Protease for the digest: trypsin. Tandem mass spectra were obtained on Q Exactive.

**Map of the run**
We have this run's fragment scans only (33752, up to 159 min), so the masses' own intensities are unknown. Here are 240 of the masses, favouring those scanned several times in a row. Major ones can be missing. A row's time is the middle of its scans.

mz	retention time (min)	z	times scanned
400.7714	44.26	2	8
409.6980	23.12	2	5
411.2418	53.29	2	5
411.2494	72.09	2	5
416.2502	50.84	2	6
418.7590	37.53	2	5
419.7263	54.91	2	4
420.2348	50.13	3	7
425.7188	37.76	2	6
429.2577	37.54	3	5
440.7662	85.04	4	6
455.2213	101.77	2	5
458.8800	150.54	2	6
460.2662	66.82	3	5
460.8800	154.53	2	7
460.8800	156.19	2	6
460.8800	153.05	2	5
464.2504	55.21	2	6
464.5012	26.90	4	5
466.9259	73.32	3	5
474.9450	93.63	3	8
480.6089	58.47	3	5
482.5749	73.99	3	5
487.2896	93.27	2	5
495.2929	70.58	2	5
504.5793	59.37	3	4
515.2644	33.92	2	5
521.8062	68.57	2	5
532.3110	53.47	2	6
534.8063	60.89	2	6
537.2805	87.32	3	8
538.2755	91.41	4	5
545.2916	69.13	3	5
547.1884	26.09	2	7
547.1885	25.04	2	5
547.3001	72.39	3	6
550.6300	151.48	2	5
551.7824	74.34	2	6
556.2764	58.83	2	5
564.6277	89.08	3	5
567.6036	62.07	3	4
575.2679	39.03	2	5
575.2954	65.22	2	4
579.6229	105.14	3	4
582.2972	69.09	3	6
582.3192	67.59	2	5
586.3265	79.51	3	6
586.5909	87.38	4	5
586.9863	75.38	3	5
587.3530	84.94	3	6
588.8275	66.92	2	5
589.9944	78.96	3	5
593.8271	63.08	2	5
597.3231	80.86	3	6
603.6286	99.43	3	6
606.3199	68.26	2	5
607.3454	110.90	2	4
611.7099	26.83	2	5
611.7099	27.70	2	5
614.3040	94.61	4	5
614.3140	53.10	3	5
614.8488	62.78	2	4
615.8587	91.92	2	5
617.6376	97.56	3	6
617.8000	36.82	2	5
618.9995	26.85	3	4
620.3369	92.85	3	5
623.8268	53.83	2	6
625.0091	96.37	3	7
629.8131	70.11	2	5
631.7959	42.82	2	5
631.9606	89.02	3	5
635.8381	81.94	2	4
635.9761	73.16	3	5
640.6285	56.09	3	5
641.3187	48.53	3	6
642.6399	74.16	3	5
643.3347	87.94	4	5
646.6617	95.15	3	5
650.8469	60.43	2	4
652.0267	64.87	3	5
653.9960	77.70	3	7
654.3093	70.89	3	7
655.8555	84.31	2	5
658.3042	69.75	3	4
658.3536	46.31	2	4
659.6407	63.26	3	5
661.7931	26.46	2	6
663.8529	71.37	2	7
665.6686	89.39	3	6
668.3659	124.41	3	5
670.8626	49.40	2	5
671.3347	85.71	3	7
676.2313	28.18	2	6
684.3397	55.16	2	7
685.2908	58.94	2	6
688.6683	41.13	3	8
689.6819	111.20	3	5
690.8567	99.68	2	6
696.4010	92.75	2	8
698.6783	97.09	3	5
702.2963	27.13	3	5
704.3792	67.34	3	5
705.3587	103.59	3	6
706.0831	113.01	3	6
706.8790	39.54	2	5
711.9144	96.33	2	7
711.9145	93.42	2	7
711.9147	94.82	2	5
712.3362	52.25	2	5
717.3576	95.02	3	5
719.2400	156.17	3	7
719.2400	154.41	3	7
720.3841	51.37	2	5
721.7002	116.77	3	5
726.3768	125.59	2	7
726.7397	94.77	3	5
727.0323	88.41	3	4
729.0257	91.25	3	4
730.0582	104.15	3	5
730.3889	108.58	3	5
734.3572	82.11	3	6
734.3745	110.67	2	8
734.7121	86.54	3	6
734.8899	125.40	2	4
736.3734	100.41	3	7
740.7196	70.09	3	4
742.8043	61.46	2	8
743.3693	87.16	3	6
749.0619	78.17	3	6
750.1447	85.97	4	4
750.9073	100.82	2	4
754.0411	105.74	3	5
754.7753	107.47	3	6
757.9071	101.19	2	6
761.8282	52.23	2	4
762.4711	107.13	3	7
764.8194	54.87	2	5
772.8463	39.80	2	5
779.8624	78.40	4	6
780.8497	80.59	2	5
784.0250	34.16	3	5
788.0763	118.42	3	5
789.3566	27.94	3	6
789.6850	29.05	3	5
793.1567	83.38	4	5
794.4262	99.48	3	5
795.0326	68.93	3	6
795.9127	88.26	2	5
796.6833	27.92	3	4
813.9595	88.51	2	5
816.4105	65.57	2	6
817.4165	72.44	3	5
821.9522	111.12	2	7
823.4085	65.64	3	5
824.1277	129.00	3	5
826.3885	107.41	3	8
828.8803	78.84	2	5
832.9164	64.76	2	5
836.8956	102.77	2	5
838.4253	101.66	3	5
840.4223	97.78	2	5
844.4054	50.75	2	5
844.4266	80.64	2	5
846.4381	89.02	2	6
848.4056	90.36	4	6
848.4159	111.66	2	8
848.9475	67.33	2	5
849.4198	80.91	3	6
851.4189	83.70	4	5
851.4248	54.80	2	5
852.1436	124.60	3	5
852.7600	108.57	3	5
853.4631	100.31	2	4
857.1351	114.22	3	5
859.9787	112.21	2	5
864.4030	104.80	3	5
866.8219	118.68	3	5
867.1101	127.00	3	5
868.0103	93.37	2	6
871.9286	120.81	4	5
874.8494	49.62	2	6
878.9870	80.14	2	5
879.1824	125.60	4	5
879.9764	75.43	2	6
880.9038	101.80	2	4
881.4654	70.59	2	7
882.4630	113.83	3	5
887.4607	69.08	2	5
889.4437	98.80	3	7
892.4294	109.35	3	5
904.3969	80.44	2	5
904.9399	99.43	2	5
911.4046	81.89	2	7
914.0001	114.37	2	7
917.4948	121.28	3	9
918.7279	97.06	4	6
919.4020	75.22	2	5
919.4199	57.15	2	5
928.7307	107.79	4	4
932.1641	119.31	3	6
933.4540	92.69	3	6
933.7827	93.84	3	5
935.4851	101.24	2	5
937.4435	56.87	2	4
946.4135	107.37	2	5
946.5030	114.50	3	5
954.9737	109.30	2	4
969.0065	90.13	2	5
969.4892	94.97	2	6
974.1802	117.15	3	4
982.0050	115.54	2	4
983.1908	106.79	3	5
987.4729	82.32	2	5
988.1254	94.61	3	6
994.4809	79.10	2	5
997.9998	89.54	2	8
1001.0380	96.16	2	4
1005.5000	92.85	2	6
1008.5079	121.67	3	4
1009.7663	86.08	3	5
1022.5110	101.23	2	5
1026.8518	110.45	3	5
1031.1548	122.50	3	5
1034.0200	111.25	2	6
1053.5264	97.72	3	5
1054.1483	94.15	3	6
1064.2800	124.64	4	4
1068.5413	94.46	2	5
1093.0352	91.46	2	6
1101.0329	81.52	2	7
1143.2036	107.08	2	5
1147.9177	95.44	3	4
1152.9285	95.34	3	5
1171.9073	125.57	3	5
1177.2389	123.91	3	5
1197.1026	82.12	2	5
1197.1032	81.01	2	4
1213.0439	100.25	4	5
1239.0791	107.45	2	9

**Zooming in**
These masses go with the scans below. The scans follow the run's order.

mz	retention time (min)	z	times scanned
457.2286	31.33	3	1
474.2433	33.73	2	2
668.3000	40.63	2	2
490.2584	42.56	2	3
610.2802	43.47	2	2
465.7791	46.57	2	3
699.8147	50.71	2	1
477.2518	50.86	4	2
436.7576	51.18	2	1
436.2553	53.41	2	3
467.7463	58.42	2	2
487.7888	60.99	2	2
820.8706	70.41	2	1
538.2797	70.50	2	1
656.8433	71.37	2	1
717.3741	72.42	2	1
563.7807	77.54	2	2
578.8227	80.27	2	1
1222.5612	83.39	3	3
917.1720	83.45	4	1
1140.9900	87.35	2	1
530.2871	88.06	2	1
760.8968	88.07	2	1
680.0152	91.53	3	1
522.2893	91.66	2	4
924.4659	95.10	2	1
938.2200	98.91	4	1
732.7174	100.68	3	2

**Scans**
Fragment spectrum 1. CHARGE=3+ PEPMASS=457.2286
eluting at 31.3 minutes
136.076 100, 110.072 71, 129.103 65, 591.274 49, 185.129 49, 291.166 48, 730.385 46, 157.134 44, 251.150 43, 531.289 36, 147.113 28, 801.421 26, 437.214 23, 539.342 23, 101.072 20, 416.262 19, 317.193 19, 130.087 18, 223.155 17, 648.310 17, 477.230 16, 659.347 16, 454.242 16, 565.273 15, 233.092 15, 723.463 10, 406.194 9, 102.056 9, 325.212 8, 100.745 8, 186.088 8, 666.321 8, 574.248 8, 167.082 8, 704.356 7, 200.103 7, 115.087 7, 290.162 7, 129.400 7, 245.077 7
Matched peaks: 147.113 is y1 +K; 291.166 is y3 +GS; 406.194 is y4 +D; 477.230 is y5 +A; 591.274 is y6 +N; 704.356 is y7 +L; 251.150 is b2 +HL; 437.214 is b4 +GE; 565.273 is b5 +Q; 666.321 is b6 +T; 129.103 is y1-H2O; 130.087 is y1-NH3; 574.248 is y6-NH3; 290.162 is b3-H2O; 648.310 is b6-H2O; 223.155 is a2; 186.088 is int(NA); 101.072 is Q immonium; 102.056 is E immonium; 110.072 is H immonium
Top hit: HLGEQTLNADGSK
Confidence: 99%

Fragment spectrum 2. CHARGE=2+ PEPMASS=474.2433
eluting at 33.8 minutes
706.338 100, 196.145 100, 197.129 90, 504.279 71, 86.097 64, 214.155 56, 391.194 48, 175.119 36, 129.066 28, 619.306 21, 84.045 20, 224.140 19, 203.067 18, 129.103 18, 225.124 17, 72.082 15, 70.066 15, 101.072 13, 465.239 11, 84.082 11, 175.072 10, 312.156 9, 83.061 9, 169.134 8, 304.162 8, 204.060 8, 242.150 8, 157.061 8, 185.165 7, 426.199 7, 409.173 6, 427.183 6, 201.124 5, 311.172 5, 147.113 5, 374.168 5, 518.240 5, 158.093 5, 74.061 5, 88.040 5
Matched peaks: 175.119 is y1 +R; 304.162 is y2 +E; 391.194 is y3 +S; 504.279 is y4 +L; 619.306 is y5 +D; 706.338 is y6 +S; 242.150 is b2 +QI; 158.093 is y1-NH3; 374.168 is y3-NH3; 224.140 is b2-H2O; 225.124 is b2-NH3; 311.172 is b3-H2O; 312.156 is b3-NH3; 426.199 is b4-H2O; 427.183 is b4-NH3; 101.072 is a1; 214.155 is a2; 465.239 is p-H2O++; 175.072 is int(SD-CO); 201.124 is int(IS); 203.067 is int(SD); 84.045 is E-H2O immonium; 86.097 is L/I immonium; 88.040 is D immonium
Top hit: QISDLSER
Confidence: 99%

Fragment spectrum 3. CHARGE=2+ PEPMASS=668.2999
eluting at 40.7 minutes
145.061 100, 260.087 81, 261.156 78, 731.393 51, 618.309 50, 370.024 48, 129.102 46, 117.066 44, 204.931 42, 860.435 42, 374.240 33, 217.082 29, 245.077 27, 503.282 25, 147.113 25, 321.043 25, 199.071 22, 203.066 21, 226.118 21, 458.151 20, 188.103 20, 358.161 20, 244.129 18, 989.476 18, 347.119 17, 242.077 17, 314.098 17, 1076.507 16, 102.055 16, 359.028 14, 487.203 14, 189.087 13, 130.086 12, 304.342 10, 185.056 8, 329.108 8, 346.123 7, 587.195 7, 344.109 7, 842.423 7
Matched peaks: 147.113 is y1 +K; 261.156 is y2 +N; 374.240 is y3 +I; 503.282 is y4 +E; 618.309 is y5 +D; 731.393 is y6 +I; 860.435 is y7 +E; 989.476 is y8 +E; 1076.507 is y9 +S; 145.061 is b2 +SG; 260.087 is b3 +D; 347.119 is b4 +S; 129.102 is y1-H2O; 130.086 is y1-NH3; 244.129 is y2-NH3; 842.423 is y7-H2O; 242.077 is b3-H2O; 329.108 is b4-H2O; 458.151 is b5-H2O; 587.195 is b6-H2O; 117.066 is a2; 185.056 is int(DS-H2O); 189.087 is int(SE-CO); 199.071 is int(SE-H2O); 203.066 is int(DS); 217.082 is int(SE); 245.077 is int(DE); 346.123 is int(SEE); 358.161 is int(EID); 487.203 is int(EEID); 102.055 is E immonium
Top hit: SGDSEEIDEINK
Confidence: 99%

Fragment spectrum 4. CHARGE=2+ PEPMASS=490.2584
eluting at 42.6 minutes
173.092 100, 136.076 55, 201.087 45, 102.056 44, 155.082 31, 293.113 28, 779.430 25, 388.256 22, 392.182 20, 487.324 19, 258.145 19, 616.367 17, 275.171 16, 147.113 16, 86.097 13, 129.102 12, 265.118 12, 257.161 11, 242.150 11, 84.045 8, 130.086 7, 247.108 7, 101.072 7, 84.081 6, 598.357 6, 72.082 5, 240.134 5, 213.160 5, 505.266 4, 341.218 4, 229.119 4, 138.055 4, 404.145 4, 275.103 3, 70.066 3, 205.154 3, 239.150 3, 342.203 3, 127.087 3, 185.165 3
Matched peaks: 147.113 is y1 +K; 275.171 is y2 +Q; 388.256 is y3 +L; 487.324 is y4 +V; 616.367 is y5 +E; 779.430 is y6 +Y; 201.087 is b2 +AE; 129.102 is y1-H2O; 130.086 is y1-NH3; 257.161 is y2-H2O; 258.145 is y2-NH3; 598.357 is y5-H2O; 173.092 is a2; 185.165 is int(VL-CO); 213.160 is int(VL); 229.119 is int(EV); 242.150 is int(LQ); 265.118 is int(EY-CO); 275.103 is int(EY-H2O); 293.113 is int(EY); 341.218 is int(VLQ); 342.203 is int(EVL); 392.182 is int(YEV); 505.266 is int(YEVL); 72.082 is V immonium; 84.045 is E-H2O immonium; 84.081 is K-NH3 immonium; 86.097 is L/I immonium; 101.072 is Q immonium; 102.056 is E immonium; 136.076 is Y immonium
Top hit: AEYEVLQK
Confidence: 99%

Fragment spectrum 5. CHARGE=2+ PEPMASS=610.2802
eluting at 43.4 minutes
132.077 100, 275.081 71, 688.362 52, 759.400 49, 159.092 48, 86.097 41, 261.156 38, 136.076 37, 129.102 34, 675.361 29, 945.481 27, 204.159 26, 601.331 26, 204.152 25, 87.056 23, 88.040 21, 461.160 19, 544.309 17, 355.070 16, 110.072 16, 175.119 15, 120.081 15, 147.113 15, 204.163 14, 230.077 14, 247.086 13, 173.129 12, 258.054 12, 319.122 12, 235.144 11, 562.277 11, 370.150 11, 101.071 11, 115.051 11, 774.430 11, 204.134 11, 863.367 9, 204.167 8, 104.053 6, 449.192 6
Matched peaks: 147.113 is y1 +K; 204.134 is y2 +G; 261.156 is y3 +G; 544.309 is y6 +PSV; 601.331 is y7 +G; 688.362 is y8 +S; 759.400 is y9 +A; 945.481 is y10 +W; 275.081 is b2 +NC[+57.0215]; 461.160 is b3 +W; 129.102 is y1-H2O; 258.054 is b2-NH3; 87.056 is a1; 247.086 is a2; 115.051 is int(GG); 159.092 is W immonium
Top hit: NC[+57.0215]WASGPSVGGK
Confidence: 99%

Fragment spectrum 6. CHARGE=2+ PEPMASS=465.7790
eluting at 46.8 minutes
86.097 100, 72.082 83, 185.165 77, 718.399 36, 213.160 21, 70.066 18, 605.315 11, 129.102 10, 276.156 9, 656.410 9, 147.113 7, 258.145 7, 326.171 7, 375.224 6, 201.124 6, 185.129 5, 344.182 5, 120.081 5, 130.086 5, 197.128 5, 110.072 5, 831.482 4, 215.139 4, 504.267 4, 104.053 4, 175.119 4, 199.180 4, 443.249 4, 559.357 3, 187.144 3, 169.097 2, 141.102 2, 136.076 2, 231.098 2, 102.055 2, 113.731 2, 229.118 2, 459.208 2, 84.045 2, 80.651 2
Matched peaks: 147.113 is y1 +K; 276.156 is y2 +E; 375.224 is y3 +V; 504.267 is y4 +E; 605.315 is y5 +T; 718.399 is y6 +L; 831.482 is y7 +I; 213.160 is b2 +VI; 129.102 is y1-H2O; 130.086 is y1-NH3; 258.145 is y2-H2O; 185.165 is a2; 187.144 is int(LT-CO); 197.128 is int(LT-H2O); 201.124 is int(EV-CO); 215.139 is int(LT); 229.118 is int(EV); 231.098 is int(TE); 326.171 is int(LTE-H2O); 344.182 is int(LTE); 443.249 is int(LTEV); 459.208 is int(TEVE); 72.082 is V immonium; 84.045 is E-H2O immonium; 86.097 is L/I immonium; 102.055 is E immonium
Top hit: VILTEVEK
Confidence: 99%

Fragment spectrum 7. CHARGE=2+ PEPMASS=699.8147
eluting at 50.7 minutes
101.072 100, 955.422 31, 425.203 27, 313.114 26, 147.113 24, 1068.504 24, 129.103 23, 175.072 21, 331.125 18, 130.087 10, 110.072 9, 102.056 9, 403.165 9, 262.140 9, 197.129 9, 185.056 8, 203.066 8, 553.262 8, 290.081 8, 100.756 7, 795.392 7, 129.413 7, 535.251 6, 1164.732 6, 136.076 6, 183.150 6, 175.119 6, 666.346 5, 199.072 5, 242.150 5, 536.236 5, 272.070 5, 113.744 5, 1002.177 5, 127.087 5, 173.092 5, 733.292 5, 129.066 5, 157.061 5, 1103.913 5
Matched peaks: 147.113 is y1 +K; 262.140 is y2 +D; 425.203 is y3 +Y; 553.262 is y4 +Q; 666.346 is y5 +L; 795.392 is y6 +E; 955.422 is y7 +C[+57.0215]; 1068.504 is y8 +I; 203.066 is b2 +DS; 331.125 is b3 +Q; 129.103 is y1-H2O; 130.087 is y1-NH3; 535.251 is y4-H2O; 536.236 is y4-NH3; 185.056 is b2-H2O; 313.114 is b3-H2O; 175.072 is a2; 242.150 is int(QI); 272.070 is int(C[+57.0215]E-H2O); 290.081 is int(C[+57.0215]E); 403.165 is int(IC[+57.0215]E); 101.072 is Q immonium; 102.056 is E immonium; 136.076 is Y immonium
Top hit: DSQIC[+57.0215]ELQYDK
Confidence: 99%

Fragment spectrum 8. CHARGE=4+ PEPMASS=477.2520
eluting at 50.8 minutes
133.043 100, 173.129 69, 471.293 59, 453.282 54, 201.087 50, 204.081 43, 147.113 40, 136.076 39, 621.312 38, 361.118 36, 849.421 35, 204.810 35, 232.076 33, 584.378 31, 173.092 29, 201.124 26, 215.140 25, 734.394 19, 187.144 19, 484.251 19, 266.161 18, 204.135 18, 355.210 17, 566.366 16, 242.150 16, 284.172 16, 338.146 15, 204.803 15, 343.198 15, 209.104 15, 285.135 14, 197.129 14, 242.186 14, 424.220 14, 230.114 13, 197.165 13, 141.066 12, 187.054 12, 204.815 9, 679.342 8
Matched peaks: 147.113 is y1 +K; 284.172 is y2 +H; 355.210 is y3 +A; 484.251 is y4 +E; 621.312 is y5 +H; 734.394 is y6 +I; 849.421 is y7 +D; 242.186 is b2 +KL; 471.293 is b4 +QT; 584.378 is b5 +L; 266.161 is y2-H2O; 453.282 is b4-H2O; 566.366 is b5-H2O; 338.146 is int(HEA); 343.198 is int(LQT); 361.118 is int(C[+57.0215]AE); 133.043 is C(cam) immonium
Top hit: KLQTLC[+57.0215]AEIDIHEAHK
Confidence: 99%

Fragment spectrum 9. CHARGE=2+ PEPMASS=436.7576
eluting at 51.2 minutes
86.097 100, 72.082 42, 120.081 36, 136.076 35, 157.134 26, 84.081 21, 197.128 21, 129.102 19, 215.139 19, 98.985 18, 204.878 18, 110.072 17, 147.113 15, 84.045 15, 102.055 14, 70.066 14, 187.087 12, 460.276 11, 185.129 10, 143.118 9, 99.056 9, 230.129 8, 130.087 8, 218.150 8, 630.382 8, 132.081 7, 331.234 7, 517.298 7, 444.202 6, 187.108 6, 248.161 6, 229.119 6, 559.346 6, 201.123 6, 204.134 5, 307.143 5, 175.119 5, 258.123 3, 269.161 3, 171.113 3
Matched peaks: 147.113 is y1 +K; 218.150 is y2 +A; 331.234 is y3 +L; 460.276 is y4 +E; 559.346 is y5 +V; 630.382 is y6 +A; 129.102 is y1-H2O; 130.087 is y1-NH3; 201.123 is y2-NH3; 102.055 is a1; 215.139 is a2; 143.118 is int(AV-CO); 157.134 is int(LA-CO); 171.113 is int(AV); 185.129 is int(LA); 229.119 is int(VE); 72.082 is V immonium; 84.045 is E-H2O immonium; 84.081 is K-NH3 immonium; 86.097 is L/I immonium
Top hit: ELAVELAK
Confidence: 95%

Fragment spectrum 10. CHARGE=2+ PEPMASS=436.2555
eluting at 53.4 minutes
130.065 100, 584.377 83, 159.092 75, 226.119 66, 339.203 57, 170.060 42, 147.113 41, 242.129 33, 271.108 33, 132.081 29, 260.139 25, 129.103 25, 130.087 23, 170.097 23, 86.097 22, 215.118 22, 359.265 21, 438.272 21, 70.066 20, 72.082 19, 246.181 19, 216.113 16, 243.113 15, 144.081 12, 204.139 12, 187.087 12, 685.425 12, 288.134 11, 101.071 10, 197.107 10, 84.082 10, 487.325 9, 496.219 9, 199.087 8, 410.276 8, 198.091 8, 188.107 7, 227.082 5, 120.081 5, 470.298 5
Matched peaks: 147.113 is y1 +K; 246.181 is y2 +V; 359.265 is y3 +I; 487.325 is y4 +Q; 584.377 is y5 +P; 685.425 is y6 +T; 288.134 is b2 +WT; 129.103 is y1-H2O; 130.087 is y1-NH3; 470.298 is y4-NH3; 496.219 is b4-NH3; 260.139 is a2; 226.119 is int(PQ); 339.203 is int(PQI); 438.272 is int(PQIV); 70.066 is P immonium; 72.082 is V immonium; 84.082 is K-NH3 immonium; 86.097 is L/I immonium; 101.071 is Q immonium; 159.092 is W immonium
Top hit: WTPQIVK
Confidence: 99%

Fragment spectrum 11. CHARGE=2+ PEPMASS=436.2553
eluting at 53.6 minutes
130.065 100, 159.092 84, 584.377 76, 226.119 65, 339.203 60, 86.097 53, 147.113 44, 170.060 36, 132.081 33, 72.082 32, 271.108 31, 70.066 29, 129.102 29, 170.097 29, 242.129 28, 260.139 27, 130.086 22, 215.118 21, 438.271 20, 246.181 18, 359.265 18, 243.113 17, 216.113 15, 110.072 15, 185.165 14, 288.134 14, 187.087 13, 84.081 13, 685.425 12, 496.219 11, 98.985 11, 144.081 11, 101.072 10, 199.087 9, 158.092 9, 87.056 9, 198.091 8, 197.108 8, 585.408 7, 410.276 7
The same precursor as scan 10 and at about the same time. Recurring here: scan 10's b2, y1, y2, y3, y5 and y6.
Matched peaks: 147.113 is y1 +K; 246.181 is y2 +V; 359.265 is y3 +I; 584.377 is y5 +PQ; 685.425 is y6 +T; 288.134 is b2 +WT; 129.102 is y1-H2O; 130.086 is y1-NH3; 496.219 is b4-NH3; 260.139 is a2; 226.119 is int(PQ); 339.203 is int(PQI); 438.271 is int(PQIV); 70.066 is P immonium; 72.082 is V immonium; 84.081 is K-NH3 immonium; 86.097 is L/I immonium; 101.072 is Q immonium; 159.092 is W immonium
Top hit: WTPQIVK
Confidence: 99%

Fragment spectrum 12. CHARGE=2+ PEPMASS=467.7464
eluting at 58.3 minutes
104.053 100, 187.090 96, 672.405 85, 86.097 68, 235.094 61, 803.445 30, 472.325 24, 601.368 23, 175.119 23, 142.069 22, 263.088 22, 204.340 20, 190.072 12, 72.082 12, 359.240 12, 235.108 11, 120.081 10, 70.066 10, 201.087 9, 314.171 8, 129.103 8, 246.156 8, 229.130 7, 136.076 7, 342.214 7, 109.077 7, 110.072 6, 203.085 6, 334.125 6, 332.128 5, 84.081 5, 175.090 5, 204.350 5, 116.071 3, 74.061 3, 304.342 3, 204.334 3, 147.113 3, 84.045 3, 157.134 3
Matched peaks: 175.119 is y1 +R; 246.156 is y2 +A; 359.240 is y3 +L; 472.325 is y4 +I; 601.368 is y5 +E; 672.405 is y6 +A; 803.445 is y7 +M; 263.088 is b2 +MM; 334.125 is b3 +A; 229.130 is y2-NH3; 342.214 is y3-NH3; 235.094 is a2; 175.090 is int(MA-CO); 201.087 is int(AE); 203.085 is int(MA); 314.171 is int(AEI); 332.128 is int(MAE); 84.045 is E-H2O immonium; 86.097 is L/I immonium; 104.053 is M immonium
Top hit: MMAEILAR
Confidence: 99%

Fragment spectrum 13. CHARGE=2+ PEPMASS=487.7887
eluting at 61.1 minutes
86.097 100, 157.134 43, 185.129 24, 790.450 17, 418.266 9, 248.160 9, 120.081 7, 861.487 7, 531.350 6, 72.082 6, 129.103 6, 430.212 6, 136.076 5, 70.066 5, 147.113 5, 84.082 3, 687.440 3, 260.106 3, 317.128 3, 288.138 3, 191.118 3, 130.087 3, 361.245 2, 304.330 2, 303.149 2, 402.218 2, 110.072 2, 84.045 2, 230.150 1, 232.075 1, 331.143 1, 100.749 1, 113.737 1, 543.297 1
Matched peaks: 147.113 is y1 +K; 248.160 is y2 +T; 361.245 is y3 +I; 418.266 is y4 +G; 531.350 is y5 +I; 687.440 is y7 +GV; 790.450 is y8 +C; 861.487 is y9 +A; 185.129 is b2 +LA; 288.138 is b3 +C; 129.103 is y1-H2O; 130.087 is y1-NH3; 230.150 is y2-H2O; 157.134 is a2; 232.075 is int(ACG); 260.106 is int(CGV); 331.143 is int(ACGV); 72.082 is V immonium; 84.082 is K-NH3 immonium; 86.097 is L/I immonium
Top hit: LACGVIGITK
Confidence: 99%

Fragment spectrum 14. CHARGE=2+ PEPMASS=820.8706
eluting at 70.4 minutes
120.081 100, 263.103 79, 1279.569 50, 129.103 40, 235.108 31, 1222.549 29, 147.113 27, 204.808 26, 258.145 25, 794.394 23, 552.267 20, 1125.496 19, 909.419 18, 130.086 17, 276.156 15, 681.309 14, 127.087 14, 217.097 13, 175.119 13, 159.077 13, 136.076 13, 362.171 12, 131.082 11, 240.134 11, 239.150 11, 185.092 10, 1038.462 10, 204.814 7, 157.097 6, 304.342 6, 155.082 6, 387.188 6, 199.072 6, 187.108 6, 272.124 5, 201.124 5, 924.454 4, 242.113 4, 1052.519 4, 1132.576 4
Matched peaks: 147.113 is y1 +K; 276.156 is y2 +E; 552.267 is y4 +FE; 681.309 is y5 +E; 794.394 is y6 +L; 909.419 is y7 +D; 1038.462 is y8 +E; 1125.496 is y9 +S; 1222.549 is y10 +P; 1279.569 is y11 +G; 263.103 is b2 +FD; 362.171 is b3 +V; 129.103 is y1-H2O; 130.086 is y1-NH3; 258.145 is y2-H2O; 387.188 is y3-H2O; 235.108 is a2; 127.087 is int(GP-CO); 155.082 is int(GP); 157.097 is int(VG); 185.092 is int(PS); 242.113 is int(GPS); 272.124 is int(DVG); 120.081 is F immonium
Top hit: FDVGPSEDLEFEEK
Confidence: 99%

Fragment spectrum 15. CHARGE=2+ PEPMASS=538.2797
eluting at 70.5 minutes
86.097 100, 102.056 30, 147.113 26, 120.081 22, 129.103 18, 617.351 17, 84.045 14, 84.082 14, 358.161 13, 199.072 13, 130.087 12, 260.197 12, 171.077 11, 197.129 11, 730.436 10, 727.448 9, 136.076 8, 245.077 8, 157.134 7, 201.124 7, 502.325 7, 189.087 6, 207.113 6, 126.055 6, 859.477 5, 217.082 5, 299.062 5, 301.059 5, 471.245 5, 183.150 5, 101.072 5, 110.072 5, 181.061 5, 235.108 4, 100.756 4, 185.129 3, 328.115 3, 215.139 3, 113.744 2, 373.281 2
Matched peaks: 147.113 is y1 +K; 260.197 is y2 +L; 373.281 is y3 +L; 502.325 is y4 +E; 617.351 is y5 +D; 730.436 is y6 +I; 859.477 is y7 +E; 217.082 is b2 +ES; 129.103 is y1-H2O; 130.087 is y1-NH3; 199.072 is b2-H2O; 328.115 is b3-H2O; 102.056 is a1; 189.087 is a2; 245.077 is int(DE); 358.161 is int(EID); 471.245 is int(IDEL); 84.045 is E-H2O immonium; 84.082 is K-NH3 immonium; 86.097 is L/I immonium
Top hit: ESEIDELLK
Confidence: 99%

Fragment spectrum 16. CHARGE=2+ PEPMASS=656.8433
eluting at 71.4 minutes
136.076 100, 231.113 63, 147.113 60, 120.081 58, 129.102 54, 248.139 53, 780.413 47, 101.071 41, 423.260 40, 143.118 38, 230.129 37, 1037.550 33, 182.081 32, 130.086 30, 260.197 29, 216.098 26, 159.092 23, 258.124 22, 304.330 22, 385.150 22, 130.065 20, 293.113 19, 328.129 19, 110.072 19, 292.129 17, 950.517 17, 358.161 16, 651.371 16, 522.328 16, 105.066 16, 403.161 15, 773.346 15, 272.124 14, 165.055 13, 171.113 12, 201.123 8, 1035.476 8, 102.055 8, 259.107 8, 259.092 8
Matched peaks: 147.113 is y1 +K; 260.197 is y2 +L; 423.260 is y3 +Y; 522.328 is y4 +V; 651.371 is y5 +E; 780.413 is y6 +E; 950.517 is y8 +GI; 1037.550 is y9 +S; 129.102 is y1-H2O; 130.086 is y1-NH3; 258.124 is b2-H2O; 259.107 is b2-NH3; 403.161 is b4-NH3; 773.346 is b7-H2O; 1035.476 is b9-H2O; 101.071 is a1; 248.139 is a2; 143.118 is int(GI-CO); 171.113 is int(GI); 259.092 is int(EE); 292.129 is int(FSG); 358.161 is int(EEV); 102.055 is E immonium; 120.081 is F immonium; 136.076 is Y immonium
Top hit: QFSGIEEVYLK
Confidence: 99%

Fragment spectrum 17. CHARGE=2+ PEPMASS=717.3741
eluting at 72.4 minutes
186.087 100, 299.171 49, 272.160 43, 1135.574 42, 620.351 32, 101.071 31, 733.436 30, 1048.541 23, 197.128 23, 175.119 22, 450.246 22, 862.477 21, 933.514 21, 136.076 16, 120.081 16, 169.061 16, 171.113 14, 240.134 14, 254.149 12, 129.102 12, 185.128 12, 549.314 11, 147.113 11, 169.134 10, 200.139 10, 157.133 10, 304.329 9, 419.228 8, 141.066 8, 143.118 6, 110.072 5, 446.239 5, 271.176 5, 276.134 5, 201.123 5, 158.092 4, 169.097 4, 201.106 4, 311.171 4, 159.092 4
Matched peaks: 175.119 is y1 +R; 450.246 is y3 +FQ; 549.314 is y4 +V; 620.351 is y5 +A; 733.436 is y6 +I; 862.477 is y7 +E; 933.514 is y8 +A; 1048.541 is y9 +D; 1135.574 is y10 +S; 186.087 is b2 +AN; 299.171 is b3 +L; 169.061 is b2-NH3; 158.092 is a2; 271.176 is a3; 143.118 is int(AV-CO); 157.133 is int(IA-CO); 171.113 is int(AV); 185.128 is int(IA); 201.123 is int(LS); 276.134 is int(FQ); 446.239 is int(AVFQ); 101.071 is Q immonium; 120.081 is F immonium
Top hit: ANLSDAEIAVFQR
Confidence: 99%

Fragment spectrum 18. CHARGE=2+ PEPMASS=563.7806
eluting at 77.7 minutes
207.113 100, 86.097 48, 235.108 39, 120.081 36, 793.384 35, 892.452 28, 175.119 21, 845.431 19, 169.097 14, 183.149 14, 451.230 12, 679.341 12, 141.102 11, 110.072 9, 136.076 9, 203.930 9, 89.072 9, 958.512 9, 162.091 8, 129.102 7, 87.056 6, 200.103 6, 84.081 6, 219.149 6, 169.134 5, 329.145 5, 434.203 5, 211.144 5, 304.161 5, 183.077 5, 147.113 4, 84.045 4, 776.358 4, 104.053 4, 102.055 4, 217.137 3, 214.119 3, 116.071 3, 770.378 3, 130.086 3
Matched peaks: none
Top hit: no confident match

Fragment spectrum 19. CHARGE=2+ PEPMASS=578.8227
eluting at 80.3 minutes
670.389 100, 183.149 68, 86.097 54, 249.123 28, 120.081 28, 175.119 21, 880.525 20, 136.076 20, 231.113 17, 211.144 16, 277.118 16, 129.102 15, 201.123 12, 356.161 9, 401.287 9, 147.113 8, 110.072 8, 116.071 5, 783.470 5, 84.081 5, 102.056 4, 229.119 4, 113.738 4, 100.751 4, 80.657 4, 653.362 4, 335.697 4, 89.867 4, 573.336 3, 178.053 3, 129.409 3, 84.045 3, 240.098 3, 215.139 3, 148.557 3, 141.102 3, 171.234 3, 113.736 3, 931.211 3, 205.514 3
Matched peaks: 175.119 is y1 +R; 401.287 is y3 +II; 573.336 is y5 +GD; 670.389 is y6 +P; 335.697 is y6++; 783.470 is y7 +I; 880.525 is y8 +P; 277.118 is b2 +EF; 653.362 is y6-NH3; 356.161 is b3-H2O; 102.056 is a1; 249.123 is a2; 183.149 is int(PI-CO); 201.123 is int(DI-CO); 211.144 is int(PI); 229.119 is int(DI); 84.045 is E-H2O immonium; 86.097 is L/I immonium; 120.081 is F immonium
Top hit: EFPIPGDIIR
Confidence: 99%

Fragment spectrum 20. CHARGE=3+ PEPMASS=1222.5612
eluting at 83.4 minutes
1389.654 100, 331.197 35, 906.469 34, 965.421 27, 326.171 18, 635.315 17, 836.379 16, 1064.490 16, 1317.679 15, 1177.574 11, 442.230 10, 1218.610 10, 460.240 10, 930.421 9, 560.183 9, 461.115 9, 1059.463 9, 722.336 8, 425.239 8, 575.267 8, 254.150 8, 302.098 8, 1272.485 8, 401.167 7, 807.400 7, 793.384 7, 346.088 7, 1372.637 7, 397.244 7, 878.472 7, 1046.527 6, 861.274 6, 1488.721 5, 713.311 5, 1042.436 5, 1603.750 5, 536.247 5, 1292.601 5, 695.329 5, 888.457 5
Matched peaks: 331.197 is y3 +PSK; 460.240 is y4 +E; 575.267 is y5 +D; 722.336 is y6 +F; 836.379 is y7 +N; 965.421 is y8 +E; 1064.490 is y9 +V; 1177.574 is y10 +L; 1292.601 is y11 +D; 1389.654 is y12 +P; 695.329 is y12++; 1488.721 is y13 +V; 1603.750 is y14 +D; 807.400 is b8; 906.469 is b9 +V; 1218.610 is b13; 1317.679 is b14 +V; 442.230 is y4-H2O; 1372.637 is y12-NH3; 254.150 is b3-H2O; 888.457 is b9-H2O; 878.472 is a9; 302.098 is int(GED); 326.171 is int(PDL); 346.088 is int(DDD); 401.167 is int(VGED); 425.239 is int(VPDL); 461.115 is int(DDDD); 536.247 is int(PDVSH); 635.315 is int(PDVSHV)
Top hit: ISAPDVSHVPSGAVGEDVDDDDVPDLVENFDEPSK
Confidence: 90%

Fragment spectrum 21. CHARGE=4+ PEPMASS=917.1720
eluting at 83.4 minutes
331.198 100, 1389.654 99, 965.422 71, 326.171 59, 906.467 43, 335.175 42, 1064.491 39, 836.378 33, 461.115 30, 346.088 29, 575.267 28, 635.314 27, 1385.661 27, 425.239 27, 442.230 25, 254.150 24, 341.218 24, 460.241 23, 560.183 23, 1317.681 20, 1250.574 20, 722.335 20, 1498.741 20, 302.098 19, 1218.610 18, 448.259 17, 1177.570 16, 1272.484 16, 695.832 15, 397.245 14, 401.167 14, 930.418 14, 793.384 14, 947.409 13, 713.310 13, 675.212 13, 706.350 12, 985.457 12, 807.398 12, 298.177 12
The same neutral mass as scan 20, in a different charge state and at about the same time. The peaks in common include that scan's y4, y5, y6, y7, y8, y9, y10 and y12.
Matched peaks: 331.198 is y3 +PSK; 460.241 is y4 +E; 575.267 is y5 +D; 722.335 is y6 +F; 836.378 is y7 +N; 965.422 is y8 +E; 1064.491 is y9 +V; 1177.570 is y10 +L; 1389.654 is y12 +PD; 807.398 is b8; 906.467 is b9 +V; 1218.610 is b13; 1317.681 is b14 +V; 442.230 is y4-H2O; 947.409 is y8-H2O; 254.150 is b3-H2O; 302.098 is int(GED); 326.171 is int(PDL); 346.088 is int(DDD); 401.167 is int(VGED); 425.239 is int(VPDL); 461.115 is int(DDDD); 635.314 is int(PDVSHV)
Top hit: ISAPDVSHVPSGAVGEDVDDDDVPDLVENFDEPSK
Confidence: 90%

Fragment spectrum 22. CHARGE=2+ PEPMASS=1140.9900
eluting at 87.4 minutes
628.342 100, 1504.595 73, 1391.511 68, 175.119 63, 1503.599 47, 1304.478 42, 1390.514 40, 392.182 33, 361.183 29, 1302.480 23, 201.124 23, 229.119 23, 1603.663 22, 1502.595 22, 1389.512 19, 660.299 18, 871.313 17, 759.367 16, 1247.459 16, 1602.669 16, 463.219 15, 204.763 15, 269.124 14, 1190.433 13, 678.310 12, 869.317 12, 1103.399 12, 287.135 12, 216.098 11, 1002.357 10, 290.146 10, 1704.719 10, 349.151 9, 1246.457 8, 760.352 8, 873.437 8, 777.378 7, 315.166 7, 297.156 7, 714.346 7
Matched peaks: none
Top hit: none found

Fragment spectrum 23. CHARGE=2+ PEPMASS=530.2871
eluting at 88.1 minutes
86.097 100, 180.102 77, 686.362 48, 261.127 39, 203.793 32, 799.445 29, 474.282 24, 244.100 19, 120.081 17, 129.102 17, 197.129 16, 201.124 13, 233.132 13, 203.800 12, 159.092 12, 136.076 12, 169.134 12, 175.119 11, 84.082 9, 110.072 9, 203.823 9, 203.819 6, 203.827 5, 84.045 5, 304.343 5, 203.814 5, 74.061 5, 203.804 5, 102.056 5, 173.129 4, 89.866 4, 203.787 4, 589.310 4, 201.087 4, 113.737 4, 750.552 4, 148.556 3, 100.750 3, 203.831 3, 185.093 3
Matched peaks: 175.119 is y1 +R; 474.282 is y3 +WL; 589.310 is y4 +D; 686.362 is y5 +P; 799.445 is y6 +L; 261.127 is b2 +LM[+15.9949]; 197.129 is b2-CH4SO; 233.132 is a2; 86.097 is L/I immonium; 159.092 is W immonium
Top hit: LM[+15.9949]LPDWLR
Confidence: 99%

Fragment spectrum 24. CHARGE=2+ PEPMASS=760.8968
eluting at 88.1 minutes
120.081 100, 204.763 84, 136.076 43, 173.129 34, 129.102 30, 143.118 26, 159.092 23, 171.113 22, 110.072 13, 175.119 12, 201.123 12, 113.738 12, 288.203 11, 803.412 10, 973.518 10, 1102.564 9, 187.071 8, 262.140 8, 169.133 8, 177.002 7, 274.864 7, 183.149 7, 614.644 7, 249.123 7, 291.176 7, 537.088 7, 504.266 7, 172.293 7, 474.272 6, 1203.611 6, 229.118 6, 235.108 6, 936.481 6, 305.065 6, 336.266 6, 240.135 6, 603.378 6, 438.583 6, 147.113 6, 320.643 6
Matched peaks: 147.113 is y1 +K; 262.140 is y2 +D; 504.266 is y4 +LE; 803.412 is y7 +GEI; 973.518 is y9 +GL; 1102.564 is y10 +E; 1203.611 is y11 +T; 171.113 is b2 +AV; 129.102 is y1-H2O; 143.118 is a2; 120.081 is F immonium
Top hit: AVFTEGLGEILEDK
Confidence: 99%

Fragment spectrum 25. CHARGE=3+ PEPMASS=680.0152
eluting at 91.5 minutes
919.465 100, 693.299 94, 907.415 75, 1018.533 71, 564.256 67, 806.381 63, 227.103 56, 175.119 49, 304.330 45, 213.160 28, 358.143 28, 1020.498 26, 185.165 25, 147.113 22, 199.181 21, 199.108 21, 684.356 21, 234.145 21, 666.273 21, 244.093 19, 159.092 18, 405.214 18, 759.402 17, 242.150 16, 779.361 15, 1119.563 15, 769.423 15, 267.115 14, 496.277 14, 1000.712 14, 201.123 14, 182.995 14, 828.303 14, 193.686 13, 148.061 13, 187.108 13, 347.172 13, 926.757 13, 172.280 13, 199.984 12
Matched peaks: 175.119 is y1 +R; 564.256 is y5; 693.299 is y6 +E; 806.381 is y7 +L; 919.465 is y8 +I; 1018.533 is y9 +V; 666.273 is b6; 779.361 is b7 +L; 907.415 is b8 +Q; 1020.498 is b9 +I; 1119.563 is b10 +V; 185.165 is int(IV-CO); 213.160 is int(IV); 242.150 is int(LQ); 244.093 is int(EN); 405.214 is int(YLQ)
Top hit: DSKGDYLQIVILENMSGR
Confidence: 99%

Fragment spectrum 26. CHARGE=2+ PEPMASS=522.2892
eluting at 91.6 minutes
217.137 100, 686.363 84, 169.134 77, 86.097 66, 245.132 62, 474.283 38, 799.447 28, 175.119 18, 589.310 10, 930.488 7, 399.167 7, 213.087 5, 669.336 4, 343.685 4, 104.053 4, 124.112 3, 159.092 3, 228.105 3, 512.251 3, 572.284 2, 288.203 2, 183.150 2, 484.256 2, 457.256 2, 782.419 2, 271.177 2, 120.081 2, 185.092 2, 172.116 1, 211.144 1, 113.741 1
Relative to scan 23, this peptide measures about 16.00 Da lighter. The peaks in common include scan 23's y1, y3, y4, y5 and y6. Moved by the same mass: that scan's b2 to 245.132.
Matched peaks: 175.119 is y1 +R; 288.203 is y2 +L; 474.283 is y3 +W; 589.310 is y4 +D; 686.363 is y5 +P; 343.685 is y5++; 799.447 is y6 +L; 930.488 is y7 +M; 245.132 is b2 +LM; 271.177 is y2-NH3; 457.256 is y3-NH3; 572.284 is y4-NH3; 669.336 is y5-NH3; 782.419 is y6-NH3; 217.137 is a2; 183.150 is int(LP-CO); 185.092 is int(PD-CO); 211.144 is int(LP); 213.087 is int(PD); 399.167 is int(PDW); 512.251 is int(LPDW); 86.097 is L/I immonium; 104.053 is M immonium; 159.092 is W immonium
Top hit: LMLPDWLR
Confidence: 99%

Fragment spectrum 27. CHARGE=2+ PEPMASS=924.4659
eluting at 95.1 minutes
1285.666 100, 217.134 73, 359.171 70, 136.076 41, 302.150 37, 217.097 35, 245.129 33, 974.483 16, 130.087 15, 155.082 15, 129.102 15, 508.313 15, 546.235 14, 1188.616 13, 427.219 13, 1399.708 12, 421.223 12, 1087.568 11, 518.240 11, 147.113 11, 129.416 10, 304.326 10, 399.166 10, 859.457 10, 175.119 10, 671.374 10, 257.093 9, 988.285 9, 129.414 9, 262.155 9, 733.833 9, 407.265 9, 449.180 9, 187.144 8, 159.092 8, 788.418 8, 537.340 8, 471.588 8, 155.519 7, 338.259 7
Matched peaks: 147.113 is y1 +K; 407.265 is y3 +FL; 508.313 is y4 +T; 671.374 is y5 +Y; 859.457 is y7 +ST; 974.483 is y8 +D; 1087.568 is y9 +L; 1188.616 is y10 +T; 1285.666 is y11 +P; 1399.708 is y12 +N; 302.150 is b3 +FGP; 129.102 is y1-H2O; 130.087 is y1-NH3; 546.235 is b5-NH3; 155.082 is int(GP); 217.134 is int(PF-CO); 245.129 is int(PF); 359.171 is int(PFN); 427.219 is int(PTLD); 136.076 is Y immonium
Top hit: FGPFNPTLDSTYTFLK
Confidence: 98%

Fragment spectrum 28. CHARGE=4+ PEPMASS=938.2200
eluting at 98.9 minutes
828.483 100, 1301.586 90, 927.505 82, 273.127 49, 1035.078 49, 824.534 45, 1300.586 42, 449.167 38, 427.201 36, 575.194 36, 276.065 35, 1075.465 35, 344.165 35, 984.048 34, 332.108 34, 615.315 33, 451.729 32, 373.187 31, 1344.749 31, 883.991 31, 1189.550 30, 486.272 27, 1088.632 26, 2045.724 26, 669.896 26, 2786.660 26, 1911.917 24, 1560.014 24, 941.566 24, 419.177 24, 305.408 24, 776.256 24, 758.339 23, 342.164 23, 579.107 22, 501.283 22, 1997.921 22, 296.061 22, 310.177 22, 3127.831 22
Matched peaks: 824.534 is y8; 669.896 is y13++; 883.991 is y17++; 927.505 is y18++ +S; 984.048 is y19++ +I; 575.194 is b5; 1075.465 is b9; 332.108 is int(TDD); 373.187 is int(PQF); 486.272 is int(PQFL); 501.283 is int(KPQF); 615.315 is int(PQFLE)
Top hit: NTDDEKPQFLESDYTISIAEDAETGRPLAAILAR
Confidence: 60%

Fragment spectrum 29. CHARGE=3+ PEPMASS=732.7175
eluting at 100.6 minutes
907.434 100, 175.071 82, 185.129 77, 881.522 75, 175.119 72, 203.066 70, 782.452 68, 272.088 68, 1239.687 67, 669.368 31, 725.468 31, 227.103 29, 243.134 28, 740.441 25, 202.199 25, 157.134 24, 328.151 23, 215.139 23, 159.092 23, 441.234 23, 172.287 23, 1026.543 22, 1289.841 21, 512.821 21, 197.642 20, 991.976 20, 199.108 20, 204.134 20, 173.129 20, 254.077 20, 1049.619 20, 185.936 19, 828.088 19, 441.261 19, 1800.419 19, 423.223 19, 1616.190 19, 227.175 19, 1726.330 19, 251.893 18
Matched peaks: 204.134 is y2 +GK; 669.368 is y6; 782.452 is y7 +L; 881.522 is y8 +V; 441.261 is y8++; 1239.687 is y11 +NMI; 203.066 is b2 +DS; 272.088 is b3-H2O; 175.071 is a2; 328.151 is int(PET); 441.234 is int(PETL)
Top hit: DSSNPETLINMIVLSQHLGK
Confidence: 90%

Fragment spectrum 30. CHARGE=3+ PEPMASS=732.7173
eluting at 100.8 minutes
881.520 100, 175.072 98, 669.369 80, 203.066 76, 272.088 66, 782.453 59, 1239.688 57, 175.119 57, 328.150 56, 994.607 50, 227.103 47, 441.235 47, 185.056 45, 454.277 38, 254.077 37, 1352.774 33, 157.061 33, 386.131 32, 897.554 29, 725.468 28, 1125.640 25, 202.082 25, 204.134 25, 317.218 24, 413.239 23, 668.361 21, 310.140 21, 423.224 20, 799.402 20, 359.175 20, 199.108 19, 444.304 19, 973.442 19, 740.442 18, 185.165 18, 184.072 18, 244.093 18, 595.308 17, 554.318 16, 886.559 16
The same precursor as scan 29 and at about the same time. Shared peaks include that scan's b2, y2, y6, y7, y8 and y11.
Matched peaks: 204.134 is y2 +GK; 317.218 is y3 +L; 454.277 is y4 +H; 669.369 is y6 +SQ; 782.453 is y7 +L; 881.520 is y8 +V; 994.607 is y9 +I; 1125.640 is y10 +M; 1239.688 is y11 +N; 1352.774 is y12 +I; 203.066 is b2 +DS; 554.318 is y10-H2O++; 185.056 is b2-H2O; 272.088 is b3-H2O; 386.131 is b4-H2O; 175.072 is a2; 184.072 is int(SN-H2O); 199.108 is int(PE-CO); 202.082 is int(SN); 227.103 is int(PE); 310.140 is int(PET-H2O); 328.150 is int(PET); 359.175 is int(INM); 441.235 is int(PETL); 668.361 is int(PETLIN)
Top hit: DSSNPETLINMIVLSQHLGK
Confidence: 99%

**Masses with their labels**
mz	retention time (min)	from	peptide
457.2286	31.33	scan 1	HLGEQTLNADGSK
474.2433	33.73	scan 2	QISDLSER
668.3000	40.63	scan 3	SGDSEEIDEINK
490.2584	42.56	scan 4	AEYEVLQK
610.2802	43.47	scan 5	NC[+57.0215]WASGPSVGGK
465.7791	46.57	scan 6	VILTEVEK
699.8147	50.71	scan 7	DSQIC[+57.0215]ELQYDK
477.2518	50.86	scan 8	KLQTLC[+57.0215]AEIDIHEAHK
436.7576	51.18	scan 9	ELAVELAK
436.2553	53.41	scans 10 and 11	WTPQIVK
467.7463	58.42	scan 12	MMAEILAR
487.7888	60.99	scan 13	LACGVIGITK
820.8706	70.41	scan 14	FDVGPSEDLEFEEK
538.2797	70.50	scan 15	ESEIDELLK
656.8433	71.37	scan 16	QFSGIEEVYLK
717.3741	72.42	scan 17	ANLSDAEIAVFQR
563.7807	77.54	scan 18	no label
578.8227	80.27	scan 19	EFPIPGDIIR
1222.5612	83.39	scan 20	ISAPDVSHVPSGAVGEDVDDDDVPDLVENFDEPSK
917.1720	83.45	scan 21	ISAPDVSHVPSGAVGEDVDDDDVPDLVENFDEPSK
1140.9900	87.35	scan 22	no label
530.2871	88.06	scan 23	LM[+15.9949]LPDWLR
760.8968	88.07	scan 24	AVFTEGLGEILEDK
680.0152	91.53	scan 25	DSKGDYLQIVILENMSGR
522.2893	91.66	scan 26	LMLPDWLR
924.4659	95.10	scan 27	FGPFNPTLDSTYTFLK
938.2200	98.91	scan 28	NTDDEKPQFLESDYTISIAEDAETGRPLAAILAR (uncertain)
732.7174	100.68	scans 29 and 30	DSSNPETLINMIVLSQHLGK